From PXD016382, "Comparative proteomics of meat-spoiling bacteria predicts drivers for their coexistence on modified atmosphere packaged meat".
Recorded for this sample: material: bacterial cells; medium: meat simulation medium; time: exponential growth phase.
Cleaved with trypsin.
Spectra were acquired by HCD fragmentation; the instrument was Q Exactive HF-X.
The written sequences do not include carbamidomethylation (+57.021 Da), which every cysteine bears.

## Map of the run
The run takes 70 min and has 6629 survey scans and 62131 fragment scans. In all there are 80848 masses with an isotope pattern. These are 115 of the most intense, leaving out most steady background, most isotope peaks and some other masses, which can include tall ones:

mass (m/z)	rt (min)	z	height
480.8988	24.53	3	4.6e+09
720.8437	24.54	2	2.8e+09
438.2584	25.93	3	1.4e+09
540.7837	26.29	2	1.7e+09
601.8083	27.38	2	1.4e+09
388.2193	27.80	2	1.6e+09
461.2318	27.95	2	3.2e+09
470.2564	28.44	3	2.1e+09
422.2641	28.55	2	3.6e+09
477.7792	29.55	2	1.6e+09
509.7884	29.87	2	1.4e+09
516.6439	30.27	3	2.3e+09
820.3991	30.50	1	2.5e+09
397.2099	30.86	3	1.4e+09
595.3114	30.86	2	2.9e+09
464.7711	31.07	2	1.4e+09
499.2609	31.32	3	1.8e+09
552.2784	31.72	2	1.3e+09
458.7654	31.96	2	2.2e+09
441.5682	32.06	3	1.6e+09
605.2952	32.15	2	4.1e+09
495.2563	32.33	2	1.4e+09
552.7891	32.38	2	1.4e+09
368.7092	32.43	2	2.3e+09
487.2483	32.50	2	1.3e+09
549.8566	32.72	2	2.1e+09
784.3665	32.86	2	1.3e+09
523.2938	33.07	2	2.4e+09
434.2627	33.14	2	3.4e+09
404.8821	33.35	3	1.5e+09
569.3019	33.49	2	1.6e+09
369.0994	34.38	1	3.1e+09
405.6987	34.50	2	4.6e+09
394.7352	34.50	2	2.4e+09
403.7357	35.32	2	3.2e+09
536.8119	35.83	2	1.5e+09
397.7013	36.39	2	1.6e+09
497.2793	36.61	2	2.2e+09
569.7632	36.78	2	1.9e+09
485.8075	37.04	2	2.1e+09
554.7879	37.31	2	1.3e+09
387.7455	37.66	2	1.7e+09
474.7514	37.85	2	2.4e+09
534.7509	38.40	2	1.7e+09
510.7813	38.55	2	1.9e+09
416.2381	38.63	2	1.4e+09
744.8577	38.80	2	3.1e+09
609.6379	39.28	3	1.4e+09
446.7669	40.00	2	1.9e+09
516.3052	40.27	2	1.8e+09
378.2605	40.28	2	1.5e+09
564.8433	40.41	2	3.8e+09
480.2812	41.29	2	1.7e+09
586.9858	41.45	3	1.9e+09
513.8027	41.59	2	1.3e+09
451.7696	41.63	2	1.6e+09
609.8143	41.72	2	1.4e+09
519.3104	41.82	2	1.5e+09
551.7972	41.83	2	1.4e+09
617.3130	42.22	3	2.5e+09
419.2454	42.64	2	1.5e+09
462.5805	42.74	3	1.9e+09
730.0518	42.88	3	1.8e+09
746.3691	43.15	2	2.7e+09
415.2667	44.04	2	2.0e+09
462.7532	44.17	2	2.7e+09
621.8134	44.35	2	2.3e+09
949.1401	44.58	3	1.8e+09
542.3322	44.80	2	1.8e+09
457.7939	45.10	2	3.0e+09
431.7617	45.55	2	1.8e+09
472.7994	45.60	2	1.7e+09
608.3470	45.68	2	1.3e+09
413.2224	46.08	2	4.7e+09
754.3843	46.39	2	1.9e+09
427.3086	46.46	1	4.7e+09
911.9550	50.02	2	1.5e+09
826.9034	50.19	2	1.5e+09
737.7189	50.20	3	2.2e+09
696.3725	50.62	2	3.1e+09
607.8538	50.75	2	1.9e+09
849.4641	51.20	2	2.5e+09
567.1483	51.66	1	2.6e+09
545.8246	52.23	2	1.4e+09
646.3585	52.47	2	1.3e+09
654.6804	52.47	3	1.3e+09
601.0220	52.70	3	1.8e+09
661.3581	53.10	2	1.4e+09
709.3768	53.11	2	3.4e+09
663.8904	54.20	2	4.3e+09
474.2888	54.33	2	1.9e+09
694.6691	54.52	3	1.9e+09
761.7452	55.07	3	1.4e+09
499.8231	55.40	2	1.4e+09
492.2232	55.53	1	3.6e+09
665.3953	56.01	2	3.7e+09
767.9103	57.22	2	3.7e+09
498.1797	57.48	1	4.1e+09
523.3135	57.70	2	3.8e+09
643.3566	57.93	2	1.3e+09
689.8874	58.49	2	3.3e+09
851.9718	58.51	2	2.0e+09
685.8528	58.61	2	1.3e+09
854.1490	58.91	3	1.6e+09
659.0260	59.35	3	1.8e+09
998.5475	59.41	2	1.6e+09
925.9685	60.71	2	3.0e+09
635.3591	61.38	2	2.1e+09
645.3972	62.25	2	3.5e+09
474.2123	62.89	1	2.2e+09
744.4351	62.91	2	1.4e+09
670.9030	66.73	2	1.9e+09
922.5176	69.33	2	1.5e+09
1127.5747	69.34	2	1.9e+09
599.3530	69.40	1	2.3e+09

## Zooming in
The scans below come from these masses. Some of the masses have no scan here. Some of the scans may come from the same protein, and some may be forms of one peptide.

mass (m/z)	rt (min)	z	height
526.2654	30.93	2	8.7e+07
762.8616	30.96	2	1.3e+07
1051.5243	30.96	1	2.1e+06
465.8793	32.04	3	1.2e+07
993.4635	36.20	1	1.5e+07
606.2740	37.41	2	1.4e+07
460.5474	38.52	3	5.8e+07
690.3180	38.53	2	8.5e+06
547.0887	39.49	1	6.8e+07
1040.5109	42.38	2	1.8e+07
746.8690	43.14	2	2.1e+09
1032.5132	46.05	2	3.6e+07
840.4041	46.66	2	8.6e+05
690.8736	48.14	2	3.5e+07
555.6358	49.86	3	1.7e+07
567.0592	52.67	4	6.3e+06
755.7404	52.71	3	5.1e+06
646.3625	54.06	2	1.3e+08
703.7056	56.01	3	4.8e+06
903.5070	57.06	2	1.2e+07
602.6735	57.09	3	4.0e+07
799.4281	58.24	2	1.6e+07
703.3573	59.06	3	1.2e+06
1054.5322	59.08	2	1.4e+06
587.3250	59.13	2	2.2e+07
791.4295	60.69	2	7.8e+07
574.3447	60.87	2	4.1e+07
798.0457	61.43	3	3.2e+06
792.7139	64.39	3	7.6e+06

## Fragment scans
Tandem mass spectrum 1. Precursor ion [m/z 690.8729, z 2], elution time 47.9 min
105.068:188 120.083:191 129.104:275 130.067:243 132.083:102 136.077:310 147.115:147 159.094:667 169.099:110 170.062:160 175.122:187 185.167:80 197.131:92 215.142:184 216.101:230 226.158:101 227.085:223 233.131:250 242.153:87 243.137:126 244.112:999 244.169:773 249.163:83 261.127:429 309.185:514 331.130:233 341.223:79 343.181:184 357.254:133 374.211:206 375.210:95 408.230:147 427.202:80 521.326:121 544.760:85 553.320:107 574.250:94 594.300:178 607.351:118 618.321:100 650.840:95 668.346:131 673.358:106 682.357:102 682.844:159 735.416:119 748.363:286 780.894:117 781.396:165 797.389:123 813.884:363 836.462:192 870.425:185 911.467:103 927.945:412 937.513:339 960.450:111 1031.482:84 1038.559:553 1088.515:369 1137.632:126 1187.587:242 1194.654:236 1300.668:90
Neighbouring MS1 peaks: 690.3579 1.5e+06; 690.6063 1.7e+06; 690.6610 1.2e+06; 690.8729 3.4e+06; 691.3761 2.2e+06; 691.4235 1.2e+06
Top candidate: WGVTTTQSYLPK
P(correct): 0.99
Protein: ATP-binding cassette domain-containing protein (RAK27_02555, A0AAW9JV58)
Fragment matches:
y1 147.115
y2 244.169
y3 357.254
y5 607.351
y6 735.416
y7 836.462
y8 937.513
y9 1038.559
y10 1137.632
y11 1194.654
b2 244.112
b3 343.181
y1-H2O 129.104
y2-H2O 226.158
prec-NH3++ 682.357
internal-YLP 374.211
immonium Y 136.077
immonium W 159.094
Looks chimeric with: ELIKNEDSPATPYIVGAYEDSYKR (4+, m/z 690.35): y1 175.122, b2 243.137, y4 553.320, y5 668.346, y6 797.389, y7 960.450, y9 1088.515, y10 1187.587, y11 1300.668

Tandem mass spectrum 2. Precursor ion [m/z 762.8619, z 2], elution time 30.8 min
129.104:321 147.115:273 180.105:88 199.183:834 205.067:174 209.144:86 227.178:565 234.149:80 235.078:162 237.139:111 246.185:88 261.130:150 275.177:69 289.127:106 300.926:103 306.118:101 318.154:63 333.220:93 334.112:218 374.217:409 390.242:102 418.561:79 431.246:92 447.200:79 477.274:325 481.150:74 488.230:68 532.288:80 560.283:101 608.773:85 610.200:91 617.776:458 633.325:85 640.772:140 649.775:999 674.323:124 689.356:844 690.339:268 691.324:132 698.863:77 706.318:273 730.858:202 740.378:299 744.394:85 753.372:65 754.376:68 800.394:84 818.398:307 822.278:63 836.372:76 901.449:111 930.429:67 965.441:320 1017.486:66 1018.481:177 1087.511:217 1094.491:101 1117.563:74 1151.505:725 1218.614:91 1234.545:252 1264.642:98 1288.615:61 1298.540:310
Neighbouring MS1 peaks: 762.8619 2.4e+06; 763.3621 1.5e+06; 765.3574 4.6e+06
Top candidate: IIM(+15.99)GEM(+15.99)EPDSGSVK
P(correct): 0.99
Protein: ATP-binding cassette domain-containing protein (RAK27_02555, A0AAW9JV58)
Fragment matches:
y1 147.115
y2 246.185
y3 333.220
y4 390.242
y5 477.274
y7 689.356
y8 818.398
y9 965.441
y10 1094.491
y11 1151.505
y12 1298.540
y12++ 649.775
y13++ 706.318
b2 227.178
b3 374.217
b5 560.283
b7 836.372
y1-H2O 129.104
y8-H2O 800.394
y11-CH4SO 1087.511
y12-CH4SO 1234.545
y12-CH4SO++ 617.776
y12-H2O++ 640.772
y13-CH4SO++ 674.323
a2 199.183
a5 532.288
prec-CH4SO++ 730.858
internal-M(+15.99)G 205.067
internal-IM(+15.99) 261.130
internal-IM(+15.99)G 318.154
internal-M(+15.99)GE 334.112
internal-IM(+15.99)GE 447.200
internal-M(+15.99)GEM(+15.99) 481.150

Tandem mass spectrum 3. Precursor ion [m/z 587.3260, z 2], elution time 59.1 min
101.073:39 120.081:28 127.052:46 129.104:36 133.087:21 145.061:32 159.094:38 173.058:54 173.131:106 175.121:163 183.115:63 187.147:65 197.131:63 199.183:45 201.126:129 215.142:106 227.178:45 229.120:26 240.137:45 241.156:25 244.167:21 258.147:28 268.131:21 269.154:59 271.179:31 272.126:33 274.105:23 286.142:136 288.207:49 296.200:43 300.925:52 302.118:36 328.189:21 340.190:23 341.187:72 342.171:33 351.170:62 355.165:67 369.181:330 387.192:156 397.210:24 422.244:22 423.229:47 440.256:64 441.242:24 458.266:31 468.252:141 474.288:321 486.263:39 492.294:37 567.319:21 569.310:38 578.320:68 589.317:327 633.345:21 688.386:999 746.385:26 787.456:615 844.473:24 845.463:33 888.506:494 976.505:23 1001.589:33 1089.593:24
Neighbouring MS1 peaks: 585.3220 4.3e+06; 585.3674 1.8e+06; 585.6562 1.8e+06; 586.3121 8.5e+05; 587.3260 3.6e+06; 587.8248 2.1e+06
Top candidate: GDLTVVDWLR
P(correct): 0.99
Protein: ATP-binding cassette domain-containing protein (RAK27_02555, A0AAW9JV58)
Fragment matches:
y1 175.121
y2 288.207
y3 474.288
y4 589.317
y5 688.386
y6 787.456
y7 888.506
y8 1001.589
b2 173.058
b3 286.142
b4 387.192
b5 486.263
y2-NH3 271.179
y8-H2O++ 492.294
b3-H2O 268.131
b4-H2O 369.181
b5-H2O 468.252
b6-H2O 567.319
a2 145.061
a3 258.147
a5 458.266
prec-H2O++ 578.320
internal-TV-CO 173.131
internal-TV-H2O 183.115
internal-LT-CO 187.147
internal-LT-H2O 197.131
internal-TV 201.126
internal-LT 215.142
internal-DL 229.120
internal-DW 302.118
immonium W 159.094

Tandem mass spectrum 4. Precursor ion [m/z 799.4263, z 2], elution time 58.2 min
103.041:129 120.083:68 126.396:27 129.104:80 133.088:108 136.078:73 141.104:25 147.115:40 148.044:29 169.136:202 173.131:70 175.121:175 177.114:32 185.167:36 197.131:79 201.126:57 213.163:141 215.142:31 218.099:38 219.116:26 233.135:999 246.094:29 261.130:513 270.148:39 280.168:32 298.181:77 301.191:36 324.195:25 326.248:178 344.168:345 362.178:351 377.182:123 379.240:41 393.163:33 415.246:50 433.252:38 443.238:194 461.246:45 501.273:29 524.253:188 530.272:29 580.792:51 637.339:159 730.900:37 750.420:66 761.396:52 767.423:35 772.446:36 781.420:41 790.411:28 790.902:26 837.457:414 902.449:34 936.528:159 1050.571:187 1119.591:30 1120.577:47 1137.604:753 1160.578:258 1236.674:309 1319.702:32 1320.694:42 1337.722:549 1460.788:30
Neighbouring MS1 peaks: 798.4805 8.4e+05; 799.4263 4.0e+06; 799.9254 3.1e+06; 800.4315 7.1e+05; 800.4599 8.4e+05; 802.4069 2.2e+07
Top candidate: M(+15.99)ITVSNVSLLFSDR
P(correct): 0.99
Protein: ATP-binding cassette domain-containing protein (RAK27_02555, A0AAW9JV58)
Fragment matches:
y1 175.121
y3 377.182
y4 524.253
y5 637.339
y6 750.420
y7 837.457
y8 936.528
y9 1050.571
y10 1137.604
y11 1236.674
y12 1337.722
b2 261.130
b3 362.178
b4 461.246
b7 761.396
y10-H2O 1119.591
y10-NH3 1120.577
y12-H2O 1319.702
y12-NH3 1320.694
b2-CH4SO 197.131
b3-CH4SO 298.181
b3-H2O 344.168
b4-H2O 443.238
b5-H2O 530.272
a2 233.135
a4 433.252
prec-CH4SO++ 767.423
internal-TV-CO 173.131
internal-TV 201.126
internal-IT 215.142
immonium F 120.083

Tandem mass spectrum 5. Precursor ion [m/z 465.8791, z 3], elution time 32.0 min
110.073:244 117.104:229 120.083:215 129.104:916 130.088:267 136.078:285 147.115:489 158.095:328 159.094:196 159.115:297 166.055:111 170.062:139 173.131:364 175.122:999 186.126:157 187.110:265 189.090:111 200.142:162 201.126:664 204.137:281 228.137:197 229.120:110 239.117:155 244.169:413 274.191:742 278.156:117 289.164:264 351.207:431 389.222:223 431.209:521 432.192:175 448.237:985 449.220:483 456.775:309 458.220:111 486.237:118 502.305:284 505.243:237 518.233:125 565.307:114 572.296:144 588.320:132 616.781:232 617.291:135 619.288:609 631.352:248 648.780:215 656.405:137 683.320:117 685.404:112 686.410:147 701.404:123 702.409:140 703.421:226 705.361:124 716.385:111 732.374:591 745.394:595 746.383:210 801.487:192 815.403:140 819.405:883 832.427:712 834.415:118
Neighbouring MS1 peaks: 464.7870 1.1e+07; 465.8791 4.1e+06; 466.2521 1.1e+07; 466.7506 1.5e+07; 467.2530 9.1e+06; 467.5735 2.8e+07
Top candidate: VCTHM(+15.99)ADVDFGK
P(correct): 0.90
Protein: ATP-binding cassette domain-containing protein (RAK27_02555, A0AAW9JV58)
Fragment matches:
y1 147.115
y2 204.137
y3 351.207
y5 565.307
y11++ 648.780
y1-H2O 129.104
y1-NH3 130.088
y2-H2O 186.126
y2-NH3 187.110
y8-CH4SO 834.415
y11-CH4SO++ 616.781
immonium H 110.073
immonium F 120.083

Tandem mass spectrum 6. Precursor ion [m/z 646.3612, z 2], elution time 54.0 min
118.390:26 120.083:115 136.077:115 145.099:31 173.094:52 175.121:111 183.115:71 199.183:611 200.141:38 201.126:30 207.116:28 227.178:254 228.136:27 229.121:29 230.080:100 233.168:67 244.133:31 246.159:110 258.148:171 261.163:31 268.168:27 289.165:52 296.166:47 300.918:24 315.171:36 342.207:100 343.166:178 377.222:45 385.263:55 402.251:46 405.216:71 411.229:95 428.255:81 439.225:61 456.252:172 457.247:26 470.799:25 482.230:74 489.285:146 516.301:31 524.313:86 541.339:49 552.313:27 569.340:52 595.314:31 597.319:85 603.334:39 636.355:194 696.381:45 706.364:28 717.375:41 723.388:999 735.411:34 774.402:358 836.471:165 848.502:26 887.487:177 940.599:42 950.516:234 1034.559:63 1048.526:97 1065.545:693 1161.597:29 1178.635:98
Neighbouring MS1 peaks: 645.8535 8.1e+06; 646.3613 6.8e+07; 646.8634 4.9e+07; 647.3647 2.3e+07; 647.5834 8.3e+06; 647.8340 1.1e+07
Top candidate: ILDNISFSLNR
P(correct): 0.99
Protein: ATP-binding cassette domain-containing protein (RAK27_02555, A0AAW9JV58)
Fragment matches:
y1 175.121
y2 289.165
y3 402.251
y4 489.285
y5 636.355
y6 723.388
y7 836.471
y8 950.516
y9 1065.545
y10 1178.635
b2 227.178
b3 342.207
b4 456.252
b5 569.340
y6-NH3 706.364
y9-NH3 1048.526
y10-NH3 1161.597
b4-NH3 439.225
b5-NH3 552.313
a2 199.183
a4 428.255
a5 541.339
internal-IS-H2O 183.115
internal-NI-CO 200.141
internal-IS 201.126
internal-NI 228.136
internal-LD 229.121
internal-DN 230.080
internal-NIS 315.171
internal-LDN 343.166
immonium F 120.083

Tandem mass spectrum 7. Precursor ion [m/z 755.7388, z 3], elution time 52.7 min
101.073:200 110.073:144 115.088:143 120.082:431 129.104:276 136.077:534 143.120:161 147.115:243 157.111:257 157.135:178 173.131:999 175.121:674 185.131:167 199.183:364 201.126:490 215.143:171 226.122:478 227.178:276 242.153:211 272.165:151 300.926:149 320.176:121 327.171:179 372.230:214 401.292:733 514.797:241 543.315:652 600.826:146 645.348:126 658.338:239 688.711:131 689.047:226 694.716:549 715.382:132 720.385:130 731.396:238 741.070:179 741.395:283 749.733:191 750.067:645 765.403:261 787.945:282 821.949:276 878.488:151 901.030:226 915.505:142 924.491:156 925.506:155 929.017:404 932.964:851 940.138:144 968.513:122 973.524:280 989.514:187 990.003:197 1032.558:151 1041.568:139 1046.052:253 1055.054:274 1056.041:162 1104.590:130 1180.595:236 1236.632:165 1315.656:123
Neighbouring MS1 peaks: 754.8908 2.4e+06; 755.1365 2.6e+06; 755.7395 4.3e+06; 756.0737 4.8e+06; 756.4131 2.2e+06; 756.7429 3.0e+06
Top candidate: RYPFVGFTPDREIGNDLIR
P(correct): 0.99
Protein: ATP-binding cassette domain-containing protein (RAK27_02555, A0AAW9JV58)
Fragment matches:
y1 175.121
y3 401.292
y9++ 543.315
y10++ 600.826
y17++ 973.524
y18++ 1055.054
b2 320.176
b8 968.513
b10 1180.595
b16++ 932.964
b17++ 989.514
b18++ 1046.052
y1-H2O 157.111
prec-H2O+++ 749.733
prec-NH3+++ 750.067
immonium F 120.082
immonium Y 136.077

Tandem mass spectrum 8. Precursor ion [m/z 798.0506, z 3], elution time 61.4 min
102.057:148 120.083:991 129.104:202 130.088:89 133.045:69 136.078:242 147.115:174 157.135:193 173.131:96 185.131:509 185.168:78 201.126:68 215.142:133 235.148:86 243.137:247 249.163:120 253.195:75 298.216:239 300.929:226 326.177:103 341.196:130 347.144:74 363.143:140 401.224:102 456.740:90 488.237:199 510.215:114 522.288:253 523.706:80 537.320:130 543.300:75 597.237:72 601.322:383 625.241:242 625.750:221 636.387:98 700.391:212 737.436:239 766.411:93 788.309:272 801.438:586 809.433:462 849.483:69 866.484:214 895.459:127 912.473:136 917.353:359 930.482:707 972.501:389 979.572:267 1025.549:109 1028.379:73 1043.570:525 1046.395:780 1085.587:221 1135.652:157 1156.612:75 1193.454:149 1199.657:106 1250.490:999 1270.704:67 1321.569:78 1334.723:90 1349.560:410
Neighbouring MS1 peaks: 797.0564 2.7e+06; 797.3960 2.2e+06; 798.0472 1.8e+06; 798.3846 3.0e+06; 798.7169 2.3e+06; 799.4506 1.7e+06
Top candidate: (-17.03)-QNHFDYEEFGVLETVIM(+15.99)GHK
P(correct): 0.99
Protein: ATP-binding cassette domain-containing protein (RAK27_02555, A0AAW9JV58)
Fragment matches:
y1 147.115
y3 341.196
y4 488.237
y5 601.322
y6 700.391
y7 801.438
y7++ 401.224
y8 930.482
y9 1043.570
y9++ 522.288
y11 1199.657
b3 363.143
b4 510.215
b5 625.241
b6 788.309
b7 917.353
b8 1046.395
b8++ 523.706
b9 1193.454
b9++ 597.237
b10 1250.490
b10++ 625.750
b11 1349.560
y1-H2O 129.104
y1-NH3 130.088
y5-CH4SO 537.320
y6-CH4SO 636.387
y7-CH4SO 737.436
y8-CH4SO 866.484
y8-H2O 912.473
y8-H2O++ 456.740
y9-CH4SO 979.572
y9-H2O 1025.549
b8-H2O 1028.379
a11 1321.569
internal-TV-CO 173.131
internal-TV 201.126
internal-LE-CO 215.142
internal-LE 243.137
immonium E 102.057
immonium F 120.083
immonium Y 136.078

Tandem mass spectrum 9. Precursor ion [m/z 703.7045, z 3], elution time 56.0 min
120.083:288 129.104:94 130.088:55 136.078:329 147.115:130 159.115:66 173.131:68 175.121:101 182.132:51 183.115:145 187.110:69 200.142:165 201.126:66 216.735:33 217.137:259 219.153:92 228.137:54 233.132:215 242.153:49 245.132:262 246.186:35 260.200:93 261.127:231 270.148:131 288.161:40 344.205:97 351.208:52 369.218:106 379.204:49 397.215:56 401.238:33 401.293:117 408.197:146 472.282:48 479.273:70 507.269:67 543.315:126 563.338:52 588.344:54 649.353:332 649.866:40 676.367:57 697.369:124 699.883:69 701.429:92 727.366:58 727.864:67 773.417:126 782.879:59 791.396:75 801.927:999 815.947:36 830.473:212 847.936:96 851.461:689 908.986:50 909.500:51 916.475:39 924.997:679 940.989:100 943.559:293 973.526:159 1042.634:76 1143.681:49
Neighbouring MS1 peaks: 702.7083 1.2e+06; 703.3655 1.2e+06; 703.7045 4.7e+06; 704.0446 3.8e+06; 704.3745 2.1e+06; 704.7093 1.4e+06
Against scan 7, the neutral mass is about 156.10 Da lighter. Recurring here: that scan's y1, y3, y9++ and y17++.
Top candidate: YPFVGFTPDREIGNDLIR
P(correct): 0.99
Protein: ATP-binding cassette domain-containing protein (RAK27_02555, A0AAW9JV58)
Fragment matches:
y1 175.121
y3 401.293
y9++ 543.315
y11++ 649.353
y12++ 699.883
y13++ 773.417
y14++ 801.927
y15++ 851.461
y16++ 924.997
y17++ 973.526
b2 261.127
b3 408.197
b4 507.269
y16-NH3++ 916.475
a2 233.132
a4 479.273
internal-PF-CO 217.137
internal-PF 245.132
immonium F 120.083
immonium Y 136.078

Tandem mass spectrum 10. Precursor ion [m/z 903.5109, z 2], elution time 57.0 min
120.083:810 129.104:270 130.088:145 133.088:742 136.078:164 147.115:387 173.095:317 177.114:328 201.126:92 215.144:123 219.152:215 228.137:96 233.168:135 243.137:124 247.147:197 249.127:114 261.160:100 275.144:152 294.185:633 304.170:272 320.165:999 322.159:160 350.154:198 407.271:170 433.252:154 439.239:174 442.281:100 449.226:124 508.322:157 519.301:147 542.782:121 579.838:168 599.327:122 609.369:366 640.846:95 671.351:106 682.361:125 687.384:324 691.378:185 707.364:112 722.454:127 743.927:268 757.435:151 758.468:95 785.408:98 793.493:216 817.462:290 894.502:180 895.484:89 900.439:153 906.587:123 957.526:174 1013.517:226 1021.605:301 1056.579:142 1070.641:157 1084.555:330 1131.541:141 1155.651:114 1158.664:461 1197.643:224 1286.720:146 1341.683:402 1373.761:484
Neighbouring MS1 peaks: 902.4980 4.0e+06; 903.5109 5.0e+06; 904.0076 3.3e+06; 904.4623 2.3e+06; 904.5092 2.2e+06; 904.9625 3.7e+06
Top candidate: TAFISQHDIAITTLFK
P(correct): 0.99
Protein: ATP-binding cassette domain-containing protein (RAK27_02555, A0AAW9JV58)
Fragment matches:
y1 147.115
y2 294.185
y3 407.271
y4 508.322
y5 609.369
y6 722.454
y7 793.493
y8 906.587
y9 1021.605
y10 1158.664
y10++ 579.838
y11 1286.720
y12 1373.761
y12++ 687.384
y13++ 743.927
y14++ 817.462
b2 173.095
b3 320.165
b4 433.252
b7 785.408
b8 900.439
b9 1013.517
b10 1084.555
b10++ 542.782
b11 1197.643
b11++ 599.327
y1-H2O 129.104
y1-NH3 130.088
b12-H2O++ 640.846
prec-H2O++ 894.502
internal-IS 201.126
internal-IT 215.144
immonium F 120.083

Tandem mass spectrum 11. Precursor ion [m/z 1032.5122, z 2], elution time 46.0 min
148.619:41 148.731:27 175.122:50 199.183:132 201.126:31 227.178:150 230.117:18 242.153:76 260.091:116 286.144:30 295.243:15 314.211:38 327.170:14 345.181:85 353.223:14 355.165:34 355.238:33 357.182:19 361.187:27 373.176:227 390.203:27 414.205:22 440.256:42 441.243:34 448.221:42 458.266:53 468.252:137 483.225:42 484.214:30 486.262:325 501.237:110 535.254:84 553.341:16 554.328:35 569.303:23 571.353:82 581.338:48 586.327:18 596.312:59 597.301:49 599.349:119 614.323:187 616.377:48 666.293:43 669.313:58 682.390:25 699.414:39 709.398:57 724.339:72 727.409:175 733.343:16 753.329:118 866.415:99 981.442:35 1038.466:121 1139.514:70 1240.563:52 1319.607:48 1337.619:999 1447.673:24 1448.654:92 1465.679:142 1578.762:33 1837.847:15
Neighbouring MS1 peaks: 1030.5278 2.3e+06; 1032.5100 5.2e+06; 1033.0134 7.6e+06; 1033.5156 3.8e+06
Top candidate: ILSGDIQPTTGDISMSSGER
P(correct): 0.99
Protein: ATP-binding cassette domain-containing protein (RAK27_02555, A0AAW9JV58)
Fragment matches:
y1 175.122
y3 361.187
y4 448.221
y5 535.254
y6 666.293
y7 753.329
y8 866.415
y9 981.442
y10 1038.466
y11 1139.514
y12 1240.563
y13 1337.619
y13++ 669.313
y14 1465.679
y14++ 733.343
y15 1578.762
y18 1837.847
b2 227.178
b3 314.211
b5 486.262
b6 599.349
b7 727.409
y13-H2O 1319.607
y14-H2O 1447.673
y14-NH3 1448.654
y14-H2O++ 724.339
b4-H2O 353.223
b5-H2O 468.252
b6-H2O 581.338
b7-H2O 709.398
a2 199.183
a5 458.266
a6 571.353
a7 699.414
internal-LS 201.126
internal-IQ 242.153
internal-SGD 260.091
internal-GDI 286.144
internal-QPT 327.170
internal-DIQ 357.182
internal-LSGD 373.176
internal-GDIQ 414.205
internal-IQPT 440.256

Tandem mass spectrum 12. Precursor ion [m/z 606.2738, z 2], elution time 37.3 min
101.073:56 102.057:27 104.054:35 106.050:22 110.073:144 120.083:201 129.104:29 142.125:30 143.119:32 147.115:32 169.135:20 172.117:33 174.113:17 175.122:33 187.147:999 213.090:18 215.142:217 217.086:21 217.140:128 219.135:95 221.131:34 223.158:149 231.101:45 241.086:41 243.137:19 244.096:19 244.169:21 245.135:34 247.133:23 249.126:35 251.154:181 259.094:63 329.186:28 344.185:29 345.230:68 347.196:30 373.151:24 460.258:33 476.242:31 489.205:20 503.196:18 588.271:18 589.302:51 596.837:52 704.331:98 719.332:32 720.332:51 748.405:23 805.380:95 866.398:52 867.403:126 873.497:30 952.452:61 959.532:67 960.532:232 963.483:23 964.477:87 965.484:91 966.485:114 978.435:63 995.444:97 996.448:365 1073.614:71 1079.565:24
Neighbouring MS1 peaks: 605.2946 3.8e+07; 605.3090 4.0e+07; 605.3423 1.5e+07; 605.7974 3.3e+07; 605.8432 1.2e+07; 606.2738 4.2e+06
Top candidate: EEFTDEDGIR as its M+1 isotope
P(correct): 0.98
Protein: ATP-binding cassette domain-containing protein (RAK27_02555, A0AAW9JV58)
Fragment matches:
y1 175.122
y3 345.230
y4 460.258
y5 589.302
y6 704.331
y7 805.380
y8 952.452
b2 259.094
b2-H2O 241.086
b4-H2O 489.205
a1 102.057
a2 231.101
immonium F 120.083

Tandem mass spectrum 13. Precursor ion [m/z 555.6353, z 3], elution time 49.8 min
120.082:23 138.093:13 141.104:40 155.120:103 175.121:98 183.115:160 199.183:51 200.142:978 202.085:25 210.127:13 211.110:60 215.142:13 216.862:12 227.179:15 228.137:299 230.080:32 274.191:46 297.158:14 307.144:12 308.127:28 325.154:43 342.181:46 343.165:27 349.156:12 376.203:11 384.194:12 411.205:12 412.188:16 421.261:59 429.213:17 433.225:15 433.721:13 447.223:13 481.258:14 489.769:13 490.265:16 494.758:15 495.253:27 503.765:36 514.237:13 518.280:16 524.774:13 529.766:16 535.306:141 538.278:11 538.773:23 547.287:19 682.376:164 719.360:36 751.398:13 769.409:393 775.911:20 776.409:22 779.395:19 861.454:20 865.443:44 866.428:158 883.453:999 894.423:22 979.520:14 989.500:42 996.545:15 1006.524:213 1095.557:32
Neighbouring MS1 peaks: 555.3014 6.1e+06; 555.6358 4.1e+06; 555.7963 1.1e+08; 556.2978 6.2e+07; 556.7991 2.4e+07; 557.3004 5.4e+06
Top candidate: ILDNISFSLNREDK as its M+1 isotope
P(correct): 0.35
Protein: ATP-binding cassette domain-containing protein (RAK27_02555, A0AAW9JV58), if the peptide is right
Fragment matches:
y4 547.287
y7 861.454
y9 1095.557
y12++ 719.360
y13++ 775.911
b2 227.179
a2 199.183
immonium F 120.082
y13++ isotope 776.409

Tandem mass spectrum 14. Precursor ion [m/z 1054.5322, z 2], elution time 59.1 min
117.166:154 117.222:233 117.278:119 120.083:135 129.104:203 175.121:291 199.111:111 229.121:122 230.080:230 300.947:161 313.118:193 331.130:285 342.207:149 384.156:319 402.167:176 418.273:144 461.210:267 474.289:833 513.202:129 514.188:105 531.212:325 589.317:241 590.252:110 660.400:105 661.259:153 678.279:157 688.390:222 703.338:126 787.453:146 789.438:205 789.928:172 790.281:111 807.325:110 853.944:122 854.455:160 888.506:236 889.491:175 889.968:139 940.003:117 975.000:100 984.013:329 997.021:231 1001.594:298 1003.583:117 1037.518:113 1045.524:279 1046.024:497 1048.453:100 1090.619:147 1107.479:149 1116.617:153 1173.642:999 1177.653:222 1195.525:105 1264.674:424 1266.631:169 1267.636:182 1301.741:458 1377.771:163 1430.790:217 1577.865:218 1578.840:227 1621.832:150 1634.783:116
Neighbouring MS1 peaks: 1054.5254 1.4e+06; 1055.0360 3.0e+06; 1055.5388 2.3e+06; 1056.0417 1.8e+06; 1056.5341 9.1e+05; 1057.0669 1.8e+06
Compared with scan 3, the neutral mass is about 934.41 Da heavier. Recurring here: that scan's y1, y3, y4, y5, y6, y7 and y8. Moved by the same mass: that scan's b2 to 1107.479 (b10 here).
Top candidate: DNTAEFEKGDLTVVDWLR
P(correct): 0.99
Protein: ATP-binding cassette domain-containing protein (RAK27_02555, A0AAW9JV58)
Fragment matches:
y1 175.121
y3 474.289
y4 589.317
y5 688.390
y6 787.453
y7 888.506
y8 1001.594
y9 1116.617
y10 1173.642
y11 1301.741
y12 1430.790
y13 1577.865
y13++ 789.438
y14++ 853.944
y16++ 940.003
y17++ 997.021
b2 230.080
b3 331.130
b4 402.167
b5 531.212
b6 678.279
b7 807.325
b10 1107.479
b15 1634.783
b3-H2O 313.118
b4-H2O 384.156
b5-H2O 513.202
b5-NH3 514.188
b6-NH3 661.259
prec-H2O++ 1045.524
prec-NH3++ 1046.024
internal-DL 229.121
immonium F 120.083

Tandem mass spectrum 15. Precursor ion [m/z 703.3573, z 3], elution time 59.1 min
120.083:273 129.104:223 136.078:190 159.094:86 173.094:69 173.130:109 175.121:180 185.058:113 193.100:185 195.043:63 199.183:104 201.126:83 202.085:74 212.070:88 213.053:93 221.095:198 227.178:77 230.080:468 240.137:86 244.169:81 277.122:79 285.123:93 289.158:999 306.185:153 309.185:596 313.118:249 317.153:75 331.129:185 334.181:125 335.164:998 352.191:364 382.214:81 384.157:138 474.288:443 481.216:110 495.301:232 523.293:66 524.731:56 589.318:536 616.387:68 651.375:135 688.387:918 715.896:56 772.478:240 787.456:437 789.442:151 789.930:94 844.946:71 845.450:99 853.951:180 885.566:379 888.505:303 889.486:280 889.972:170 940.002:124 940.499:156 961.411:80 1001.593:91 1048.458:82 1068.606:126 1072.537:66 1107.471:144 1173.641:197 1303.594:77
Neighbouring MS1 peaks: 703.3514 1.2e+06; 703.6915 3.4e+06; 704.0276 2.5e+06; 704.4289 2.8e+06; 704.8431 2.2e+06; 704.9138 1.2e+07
The same neutral mass as scan 14, at another charge and at about the same time. Shared peaks include scan 14's y4, y5, y6, y7, y8, y10, y14++ and y16++.
Top candidate: DNTAEFEKGDLTVVDWLR
P(correct): 0.99
Protein: ATP-binding cassette domain-containing protein (RAK27_02555, A0AAW9JV58)
Fragment matches:
y1 175.121
y3 474.288
y4 589.318
y5 688.387
y6 787.456
y7 888.505
y8 1001.593
y10 1173.641
y11++ 651.375
y12++ 715.896
y14++ 853.951
y16++ 940.002
b2 230.080
b3 331.129
b10 1107.471
y14-H2O++ 844.946
b2-H2O 212.070
b2-NH3 213.053
b3-H2O 313.118
b4-H2O 384.157
b12-H2O 1303.594
a2 202.085
internal-TA 173.094
internal-TV-CO 173.130
internal-TV 201.126
internal-EF 277.122
immonium F 120.083
immonium W 159.094
y14-H2O++ isotope 845.450
y16++ isotope 940.499

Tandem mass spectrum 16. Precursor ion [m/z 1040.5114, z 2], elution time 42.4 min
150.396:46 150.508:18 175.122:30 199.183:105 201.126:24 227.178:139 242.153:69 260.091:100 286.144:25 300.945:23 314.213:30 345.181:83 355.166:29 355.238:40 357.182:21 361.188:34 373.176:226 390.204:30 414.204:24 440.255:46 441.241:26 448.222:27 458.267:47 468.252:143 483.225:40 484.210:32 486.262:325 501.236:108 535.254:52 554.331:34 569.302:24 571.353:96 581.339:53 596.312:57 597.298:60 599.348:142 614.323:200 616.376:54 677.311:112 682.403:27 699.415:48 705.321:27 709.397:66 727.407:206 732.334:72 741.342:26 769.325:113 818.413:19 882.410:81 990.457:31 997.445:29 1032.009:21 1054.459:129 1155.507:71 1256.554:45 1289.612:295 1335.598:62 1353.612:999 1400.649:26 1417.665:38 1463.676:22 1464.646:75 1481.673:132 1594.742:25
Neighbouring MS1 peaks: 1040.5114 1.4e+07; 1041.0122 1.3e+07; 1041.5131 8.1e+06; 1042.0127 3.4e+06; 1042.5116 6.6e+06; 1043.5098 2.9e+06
Compared with scan 11, this peptide measures about 16.00 Da heavier. Recurring here: scan 11's b3, b5, b6, b7, y1, y3, y4 and y5. Shifted by that mass: that scan's y7 to 769.325, y8 to 882.410, y9 to 997.445, y10 to 1054.459, y11 to 1155.507.
Top candidate: ILSGDIQPTTGDISM(+15.99)SSGER
P(correct): 0.99
Protein: ATP-binding cassette domain-containing protein (RAK27_02555, A0AAW9JV58)
Fragment matches:
y1 175.122
y3 361.188
y4 448.222
y5 535.254
y7 769.325
y8 882.410
y9 997.445
y10 1054.459
y11 1155.507
y12 1256.554
y13 1353.612
y13++ 677.311
y14 1481.673
y14++ 741.342
b2 227.178
b3 314.213
b5 486.262
b6 599.348
b7 727.407
y7-CH4SO 705.321
y8-CH4SO 818.413
y10-CH4SO 990.457
y13-CH4SO 1289.612
y13-H2O 1335.598
y14-CH4SO 1417.665
y14-NH3 1464.646
y14-H2O++ 732.334
b5-H2O 468.252
b6-H2O 581.339
b7-H2O 709.397
a2 199.183
a5 458.267
a6 571.353
a7 699.415
internal-LS 201.126
internal-IQ 242.153
internal-SGD 260.091
internal-GDI 286.144
internal-DIQ 357.182
internal-LSGD 373.176
internal-GDIQ 414.204
internal-IQPT 440.255

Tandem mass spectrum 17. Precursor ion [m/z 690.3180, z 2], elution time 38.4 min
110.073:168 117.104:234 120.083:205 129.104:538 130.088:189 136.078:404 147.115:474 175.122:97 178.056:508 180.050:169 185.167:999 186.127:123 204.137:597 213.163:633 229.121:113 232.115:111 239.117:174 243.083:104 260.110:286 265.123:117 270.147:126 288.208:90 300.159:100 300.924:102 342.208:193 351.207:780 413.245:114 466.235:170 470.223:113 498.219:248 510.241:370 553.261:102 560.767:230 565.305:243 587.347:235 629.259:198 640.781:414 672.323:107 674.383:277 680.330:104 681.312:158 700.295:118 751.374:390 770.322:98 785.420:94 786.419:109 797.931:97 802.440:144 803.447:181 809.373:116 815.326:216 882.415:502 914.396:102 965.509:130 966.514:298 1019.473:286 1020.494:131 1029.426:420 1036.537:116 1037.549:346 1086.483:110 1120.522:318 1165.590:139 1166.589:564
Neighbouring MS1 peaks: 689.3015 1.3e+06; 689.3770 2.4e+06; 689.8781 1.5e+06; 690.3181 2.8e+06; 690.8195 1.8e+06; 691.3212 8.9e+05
Compared with scan 5, the neutral mass is about 15.99 Da lighter. Shared peaks include scan 5's y1, y2, y3 and y5. Moved by the same mass, divided by the ion's charge: that scan's y11++ to 640.781.
Top candidate: VCTHMADVDFGK
P(correct): 0.99
Protein: ATP-binding cassette domain-containing protein (RAK27_02555, A0AAW9JV58)
Fragment matches:
y1 147.115
y2 204.137
y3 351.207
y4 466.235
y5 565.305
y6 680.330
y7 751.374
y8 882.415
y9 1019.473
y9++ 510.241
y10 1120.522
y10++ 560.767
y11++ 640.781
b2 260.110
b4 498.219
b5 629.259
b6 700.295
b7 815.326
b8 914.396
b9 1029.426
y1-H2O 129.104
y1-NH3 130.088
y2-H2O 186.127
a2 232.115
a4 470.223
prec-H2O++ 681.312
internal-TH 239.117
immonium H 110.073
immonium F 120.083
Looks chimeric with: IVEAYQSPETIK (2+, m/z 689.38): b2 213.163, b3 342.208, b4 413.245, y5 587.347, y6 674.383, y7 802.440, y8 965.509, y9 1036.537, y10 1165.590

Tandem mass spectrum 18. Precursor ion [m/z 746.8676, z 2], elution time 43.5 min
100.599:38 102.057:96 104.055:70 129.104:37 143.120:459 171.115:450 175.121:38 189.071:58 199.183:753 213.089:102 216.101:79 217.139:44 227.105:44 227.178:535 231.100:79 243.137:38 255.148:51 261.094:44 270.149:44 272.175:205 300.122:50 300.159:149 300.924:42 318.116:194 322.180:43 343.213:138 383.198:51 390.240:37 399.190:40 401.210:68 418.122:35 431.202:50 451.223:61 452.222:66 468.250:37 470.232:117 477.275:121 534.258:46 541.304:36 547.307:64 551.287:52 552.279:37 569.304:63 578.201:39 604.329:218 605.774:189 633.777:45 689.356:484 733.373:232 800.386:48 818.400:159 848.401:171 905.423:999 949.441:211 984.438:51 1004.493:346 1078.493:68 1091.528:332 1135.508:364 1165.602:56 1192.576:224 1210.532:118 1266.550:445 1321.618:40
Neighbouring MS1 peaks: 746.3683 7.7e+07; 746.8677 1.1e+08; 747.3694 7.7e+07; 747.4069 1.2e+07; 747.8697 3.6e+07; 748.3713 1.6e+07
Against scan 2, the neutral mass is about 31.99 Da lighter. The peaks in common include scan 2's b2, y4, y5, y7 and y8. Moved by the same mass, divided by the ion's charge: scan 2's y12 to 1266.550, y12++ to 633.777.
Top candidate: IIMGEMEPDSGSVK
P(correct): 0.99
Protein: ATP-binding cassette domain-containing protein (RAK27_02555, A0AAW9JV58)
Fragment matches:
y4 390.240
y5 477.275
y7 689.356
y8 818.400
y9 949.441
y10 1078.493
y11 1135.508
y12 1266.550
y12++ 633.777
b2 227.178
y1-H2O 129.104
y8-H2O 800.386
a2 199.183
internal-PDS 300.122
internal-MGE 318.116
internal-IMGE 431.202
immonium E 102.057
immonium M 104.055
Looks chimeric with: GLETSVGDEGGFAPR (2+, m/z 746.37): b2 171.115, y1 175.121, y2 272.175, b3 300.159, y3 343.213, b4 401.210, y5 547.307, y6 604.329, y7 733.373, y8 848.401, y9 905.423, y10 1004.493, y11 1091.528, y12 1192.576, y13 1321.618

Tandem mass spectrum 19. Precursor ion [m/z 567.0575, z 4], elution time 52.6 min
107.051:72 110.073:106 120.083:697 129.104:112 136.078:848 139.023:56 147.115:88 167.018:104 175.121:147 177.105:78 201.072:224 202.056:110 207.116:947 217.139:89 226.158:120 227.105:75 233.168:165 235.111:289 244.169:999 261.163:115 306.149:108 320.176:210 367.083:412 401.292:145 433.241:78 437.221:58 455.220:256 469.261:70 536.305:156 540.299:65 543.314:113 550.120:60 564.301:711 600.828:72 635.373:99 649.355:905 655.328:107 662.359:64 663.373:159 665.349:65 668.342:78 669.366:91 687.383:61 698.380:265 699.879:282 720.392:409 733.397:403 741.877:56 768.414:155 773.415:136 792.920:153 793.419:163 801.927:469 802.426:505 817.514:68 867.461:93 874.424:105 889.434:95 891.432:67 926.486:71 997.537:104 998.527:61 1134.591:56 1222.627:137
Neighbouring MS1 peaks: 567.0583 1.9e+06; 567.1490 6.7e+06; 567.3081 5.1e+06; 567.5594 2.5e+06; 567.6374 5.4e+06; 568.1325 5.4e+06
Same neutral mass as scan 7, at another charge and at about the same time. The peaks in common include scan 7's b2, y1, y3, y9++ and y10++.
Top candidate: RYPFVGFTPDREIGNDLIR
P(correct): 0.99
Protein: ATP-binding cassette domain-containing protein (RAK27_02555, A0AAW9JV58)
Fragment matches:
y1 175.121
y3 401.292
y6 687.383
y9++ 543.314
y10++ 600.828
y11++ 649.355
y11+++ 433.241
y12++ 699.879
y13++ 773.415
y14++ 801.927
b2 320.176
b4 564.301
b5 663.373
b6 720.392
b7 867.461
y14-H2O++ 792.920
y14-NH3++ 793.419
a4 536.305
a5 635.373
internal-GFT 306.149
internal-PDREIG 668.342
immonium F 120.083
immonium Y 136.078
y14++ isotope 802.426

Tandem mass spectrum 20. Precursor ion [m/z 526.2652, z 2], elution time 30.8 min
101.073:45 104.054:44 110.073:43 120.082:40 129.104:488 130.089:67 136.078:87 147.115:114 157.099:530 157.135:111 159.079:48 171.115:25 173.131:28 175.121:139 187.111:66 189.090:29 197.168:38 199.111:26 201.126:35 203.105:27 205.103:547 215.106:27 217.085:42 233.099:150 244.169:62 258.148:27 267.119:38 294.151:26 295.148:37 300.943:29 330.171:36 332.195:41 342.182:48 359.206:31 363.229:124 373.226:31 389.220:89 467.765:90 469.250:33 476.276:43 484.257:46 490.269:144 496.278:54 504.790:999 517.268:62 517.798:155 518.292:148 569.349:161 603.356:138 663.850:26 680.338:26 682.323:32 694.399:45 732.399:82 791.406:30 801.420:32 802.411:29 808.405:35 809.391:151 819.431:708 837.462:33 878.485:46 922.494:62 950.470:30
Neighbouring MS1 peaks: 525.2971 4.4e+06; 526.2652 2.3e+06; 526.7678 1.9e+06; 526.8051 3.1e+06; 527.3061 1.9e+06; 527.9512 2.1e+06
Top candidate: TMSELTGGQK
P(correct): 0.99
Protein: ATP-binding cassette domain-containing protein (RAK27_02555, A0AAW9JV58)
Fragment matches:
y1 147.115
y3 332.195
y4 389.220
y5 490.269
y6 603.356
y7 732.399
y8 819.431
y9 950.470
b2 233.099
y1-H2O 129.104
y1-NH3 130.089
y2-NH3 258.148
y8-H2O 801.420
y8-NH3 802.411
a2 205.103
internal-SEL 330.171
immonium Q 101.073
immonium M 104.054

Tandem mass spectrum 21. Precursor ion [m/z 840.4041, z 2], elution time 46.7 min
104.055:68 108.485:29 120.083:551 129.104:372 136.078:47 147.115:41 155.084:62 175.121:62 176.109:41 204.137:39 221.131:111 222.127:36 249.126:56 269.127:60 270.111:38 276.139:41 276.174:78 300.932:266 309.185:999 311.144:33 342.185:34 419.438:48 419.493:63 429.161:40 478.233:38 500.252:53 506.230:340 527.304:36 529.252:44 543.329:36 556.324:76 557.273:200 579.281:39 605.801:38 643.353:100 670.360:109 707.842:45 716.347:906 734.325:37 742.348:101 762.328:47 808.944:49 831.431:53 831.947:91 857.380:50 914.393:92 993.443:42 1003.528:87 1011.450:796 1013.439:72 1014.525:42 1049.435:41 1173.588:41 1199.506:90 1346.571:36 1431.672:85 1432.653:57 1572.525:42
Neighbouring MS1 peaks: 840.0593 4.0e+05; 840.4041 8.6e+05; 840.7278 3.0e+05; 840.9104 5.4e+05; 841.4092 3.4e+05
Top candidate: FTPGNCYGLIGAN(-17.03)GAGK
P(correct): 0.35
Protein: ATP-binding cassette domain-containing protein (RAK27_02555, A0AAW9JV58), if the peptide is right
Fragment matches:
y1 147.115
y2 204.137
y6 500.252
y7 557.273
y8 670.360
y11 1003.528
y15 1431.672
y15++ 716.347
b2 249.126
y1-H2O 129.104
a2 221.131
internal-PGN 269.127
internal-PGNC 429.161
immonium F 120.083
immonium Y 136.078

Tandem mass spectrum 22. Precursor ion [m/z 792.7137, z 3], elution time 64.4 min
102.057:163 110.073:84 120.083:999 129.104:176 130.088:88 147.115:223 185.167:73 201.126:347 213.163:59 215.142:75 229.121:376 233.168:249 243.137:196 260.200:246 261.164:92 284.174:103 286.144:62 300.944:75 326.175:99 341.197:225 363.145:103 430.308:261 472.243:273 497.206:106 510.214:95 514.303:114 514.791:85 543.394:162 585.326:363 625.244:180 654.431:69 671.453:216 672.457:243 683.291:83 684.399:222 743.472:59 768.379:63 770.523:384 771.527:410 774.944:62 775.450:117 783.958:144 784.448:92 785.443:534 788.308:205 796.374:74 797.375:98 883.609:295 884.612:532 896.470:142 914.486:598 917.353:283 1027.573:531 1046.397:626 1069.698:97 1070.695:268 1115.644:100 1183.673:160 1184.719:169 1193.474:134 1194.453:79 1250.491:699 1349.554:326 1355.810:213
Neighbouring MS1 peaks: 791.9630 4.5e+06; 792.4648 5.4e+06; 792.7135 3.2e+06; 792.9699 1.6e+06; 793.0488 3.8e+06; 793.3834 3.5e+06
Against scan 8, the neutral mass is about 16.01 Da lighter. The peaks in common include that scan's b6, b7, b8, b9, b10, b11, y1 and y3. Moved by the same mass: that scan's y5 to 585.326, y7 to 785.443, y8 to 914.486, y9 to 1027.573, y11 to 1183.673.
Top candidate: (-17.03)-QNHFDYEEFGVLETVIMGHK
P(correct): 0.99
Protein: ATP-binding cassette domain-containing protein (RAK27_02555, A0AAW9JV58)
Fragment matches:
y1 147.115
y2 284.174
y3 341.197
y4 472.243
y5 585.326
y6 684.399
y7 785.443
y8 914.486
y9 1027.573
y11 1183.673
b3 363.145
b4 510.214
b5 625.244
b6 788.308
b7 917.353
b8 1046.397
b9 1193.474
b10 1250.491
b11 1349.554
y1-H2O 129.104
y1-NH3 130.088
y8-H2O 896.470
internal-VL-CO 185.167
internal-TV 201.126
internal-VL 213.163
internal-LE-CO 215.142
internal-LE 243.137
immonium E 102.057
immonium H 110.073
immonium F 120.083
Looks chimeric with: VEGNNWLVQLGILK (2+, m/z 791.96): b2 229.121, y2 260.200, b3 286.144, y4 430.308, y5 543.394, y6 671.453, y7 770.523, y8 883.609

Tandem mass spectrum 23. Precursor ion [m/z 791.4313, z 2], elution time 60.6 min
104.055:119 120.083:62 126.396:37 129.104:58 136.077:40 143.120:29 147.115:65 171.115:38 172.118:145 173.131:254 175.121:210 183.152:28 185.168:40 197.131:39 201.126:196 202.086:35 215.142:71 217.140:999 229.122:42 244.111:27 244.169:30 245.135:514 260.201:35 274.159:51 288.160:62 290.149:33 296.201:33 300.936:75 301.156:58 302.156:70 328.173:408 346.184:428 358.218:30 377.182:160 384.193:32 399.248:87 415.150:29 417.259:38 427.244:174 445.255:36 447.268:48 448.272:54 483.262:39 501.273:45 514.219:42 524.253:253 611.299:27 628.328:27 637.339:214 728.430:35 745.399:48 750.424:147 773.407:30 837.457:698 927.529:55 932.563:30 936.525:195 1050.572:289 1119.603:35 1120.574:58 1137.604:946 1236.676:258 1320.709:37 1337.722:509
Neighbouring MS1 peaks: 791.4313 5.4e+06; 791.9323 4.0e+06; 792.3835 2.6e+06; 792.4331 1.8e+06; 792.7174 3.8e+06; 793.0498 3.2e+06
Compared with scan 4, the neutral mass is about 15.99 Da lighter. Shared peaks include that scan's y5, y6, y7, y8, y9, y10, y11 and y12. Moved by the same mass: that scan's b2 to 245.135, b3 to 346.184, b4 to 445.255, b7 to 745.399.
Top candidate: MITVSNVSLLFSDR
P(correct): 0.99
Protein: ATP-binding cassette domain-containing protein (RAK27_02555, A0AAW9JV58)
Fragment matches:
y1 175.121
y2 290.149
y3 377.182
y4 524.253
y5 637.339
y6 750.424
y7 837.457
y8 936.525
y9 1050.572
y10 1137.604
y11 1236.676
y12 1337.722
b2 245.135
b3 346.184
b4 445.255
b7 745.399
y10-H2O 1119.603
y10-NH3 1120.574
b3-H2O 328.173
b4-H2O 427.244
a2 217.140
a4 417.259
internal-TV-CO 173.131
internal-IT-H2O 197.131
internal-TV 201.126
internal-SN 202.086
internal-IT 215.142
internal-TVS 288.160
internal-VSN 301.156
immonium M 104.055
immonium F 120.083

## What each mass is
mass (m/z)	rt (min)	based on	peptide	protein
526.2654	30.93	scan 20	TMSELTGGQK	ATP-binding cassette domain-containing protein (A0AAW9JV58)
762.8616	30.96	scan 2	IIM(+15.99)GEM(+15.99)EPDSGSVK	ATP-binding cassette domain-containing protein (A0AAW9JV58)
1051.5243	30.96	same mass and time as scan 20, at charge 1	TMSELTGGQK	ATP-binding cassette domain-containing protein (A0AAW9JV58)
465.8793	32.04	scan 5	VCTHM(+15.99)ADVDFGK	ATP-binding cassette domain-containing protein (A0AAW9JV58)
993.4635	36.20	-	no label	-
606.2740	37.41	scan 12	EEFTDEDGIR as its M+1 isotope	ATP-binding cassette domain-containing protein (A0AAW9JV58)
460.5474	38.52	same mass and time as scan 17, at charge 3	VCTHMADVDFGK	ATP-binding cassette domain-containing protein (A0AAW9JV58)
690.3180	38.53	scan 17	VCTHMADVDFGK	ATP-binding cassette domain-containing protein (A0AAW9JV58)
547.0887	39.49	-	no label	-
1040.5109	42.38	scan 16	ILSGDIQPTTGDISM(+15.99)SSGER	ATP-binding cassette domain-containing protein (A0AAW9JV58)
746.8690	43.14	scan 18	IIMGEMEPDSGSVK	ATP-binding cassette domain-containing protein (A0AAW9JV58)
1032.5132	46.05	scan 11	ILSGDIQPTTGDISMSSGER	ATP-binding cassette domain-containing protein (A0AAW9JV58)
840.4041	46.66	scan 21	FTPGNCYGLIGAN(-17.03)GAGK (only a guess)	ATP-binding cassette domain-containing protein (A0AAW9JV58), if the peptide is right
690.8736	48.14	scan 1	WGVTTTQSYLPK	ATP-binding cassette domain-containing protein (A0AAW9JV58)
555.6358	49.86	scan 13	ILDNISFSLNREDK as its M+1 isotope (only a guess)	ATP-binding cassette domain-containing protein (A0AAW9JV58), if the peptide is right
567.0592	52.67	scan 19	RYPFVGFTPDREIGNDLIR	ATP-binding cassette domain-containing protein (A0AAW9JV58)
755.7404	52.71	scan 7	RYPFVGFTPDREIGNDLIR	ATP-binding cassette domain-containing protein (A0AAW9JV58)
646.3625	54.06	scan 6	ILDNISFSLNR	ATP-binding cassette domain-containing protein (A0AAW9JV58)
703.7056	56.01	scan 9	YPFVGFTPDREIGNDLIR	ATP-binding cassette domain-containing protein (A0AAW9JV58)
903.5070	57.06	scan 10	TAFISQHDIAITTLFK	ATP-binding cassette domain-containing protein (A0AAW9JV58)
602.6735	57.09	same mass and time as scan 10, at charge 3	TAFISQHDIAITTLFK	ATP-binding cassette domain-containing protein (A0AAW9JV58)
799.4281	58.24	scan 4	M(+15.99)ITVSNVSLLFSDR	ATP-binding cassette domain-containing protein (A0AAW9JV58)
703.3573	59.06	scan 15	DNTAEFEKGDLTVVDWLR	ATP-binding cassette domain-containing protein (A0AAW9JV58)
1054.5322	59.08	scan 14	DNTAEFEKGDLTVVDWLR	ATP-binding cassette domain-containing protein (A0AAW9JV58)
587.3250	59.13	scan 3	GDLTVVDWLR	ATP-binding cassette domain-containing protein (A0AAW9JV58)
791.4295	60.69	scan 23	MITVSNVSLLFSDR	ATP-binding cassette domain-containing protein (A0AAW9JV58)
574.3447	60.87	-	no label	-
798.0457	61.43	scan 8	(-17.03)-QNHFDYEEFGVLETVIM(+15.99)GHK	ATP-binding cassette domain-containing protein (A0AAW9JV58)
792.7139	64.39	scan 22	(-17.03)-QNHFDYEEFGVLETVIMGHK	ATP-binding cassette domain-containing protein (A0AAW9JV58)

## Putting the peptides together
- Scans 1, 2, 3, 4, 5, 6, 7, 8, 9, 10, 11, 12, 14, 15, 16, 17, 18, 19, 20, 22 and 23: 14 peptides of ATP-binding cassette domain-containing protein (RAK27_02555, A0AAW9JV58). These scans cover residues 1-14, 46-65, 71-90, 106-115, 152-161, 218-229, 303-321, 334-344 and 348-407 of its 542 residues. Scans 13 and 21 may belong here too.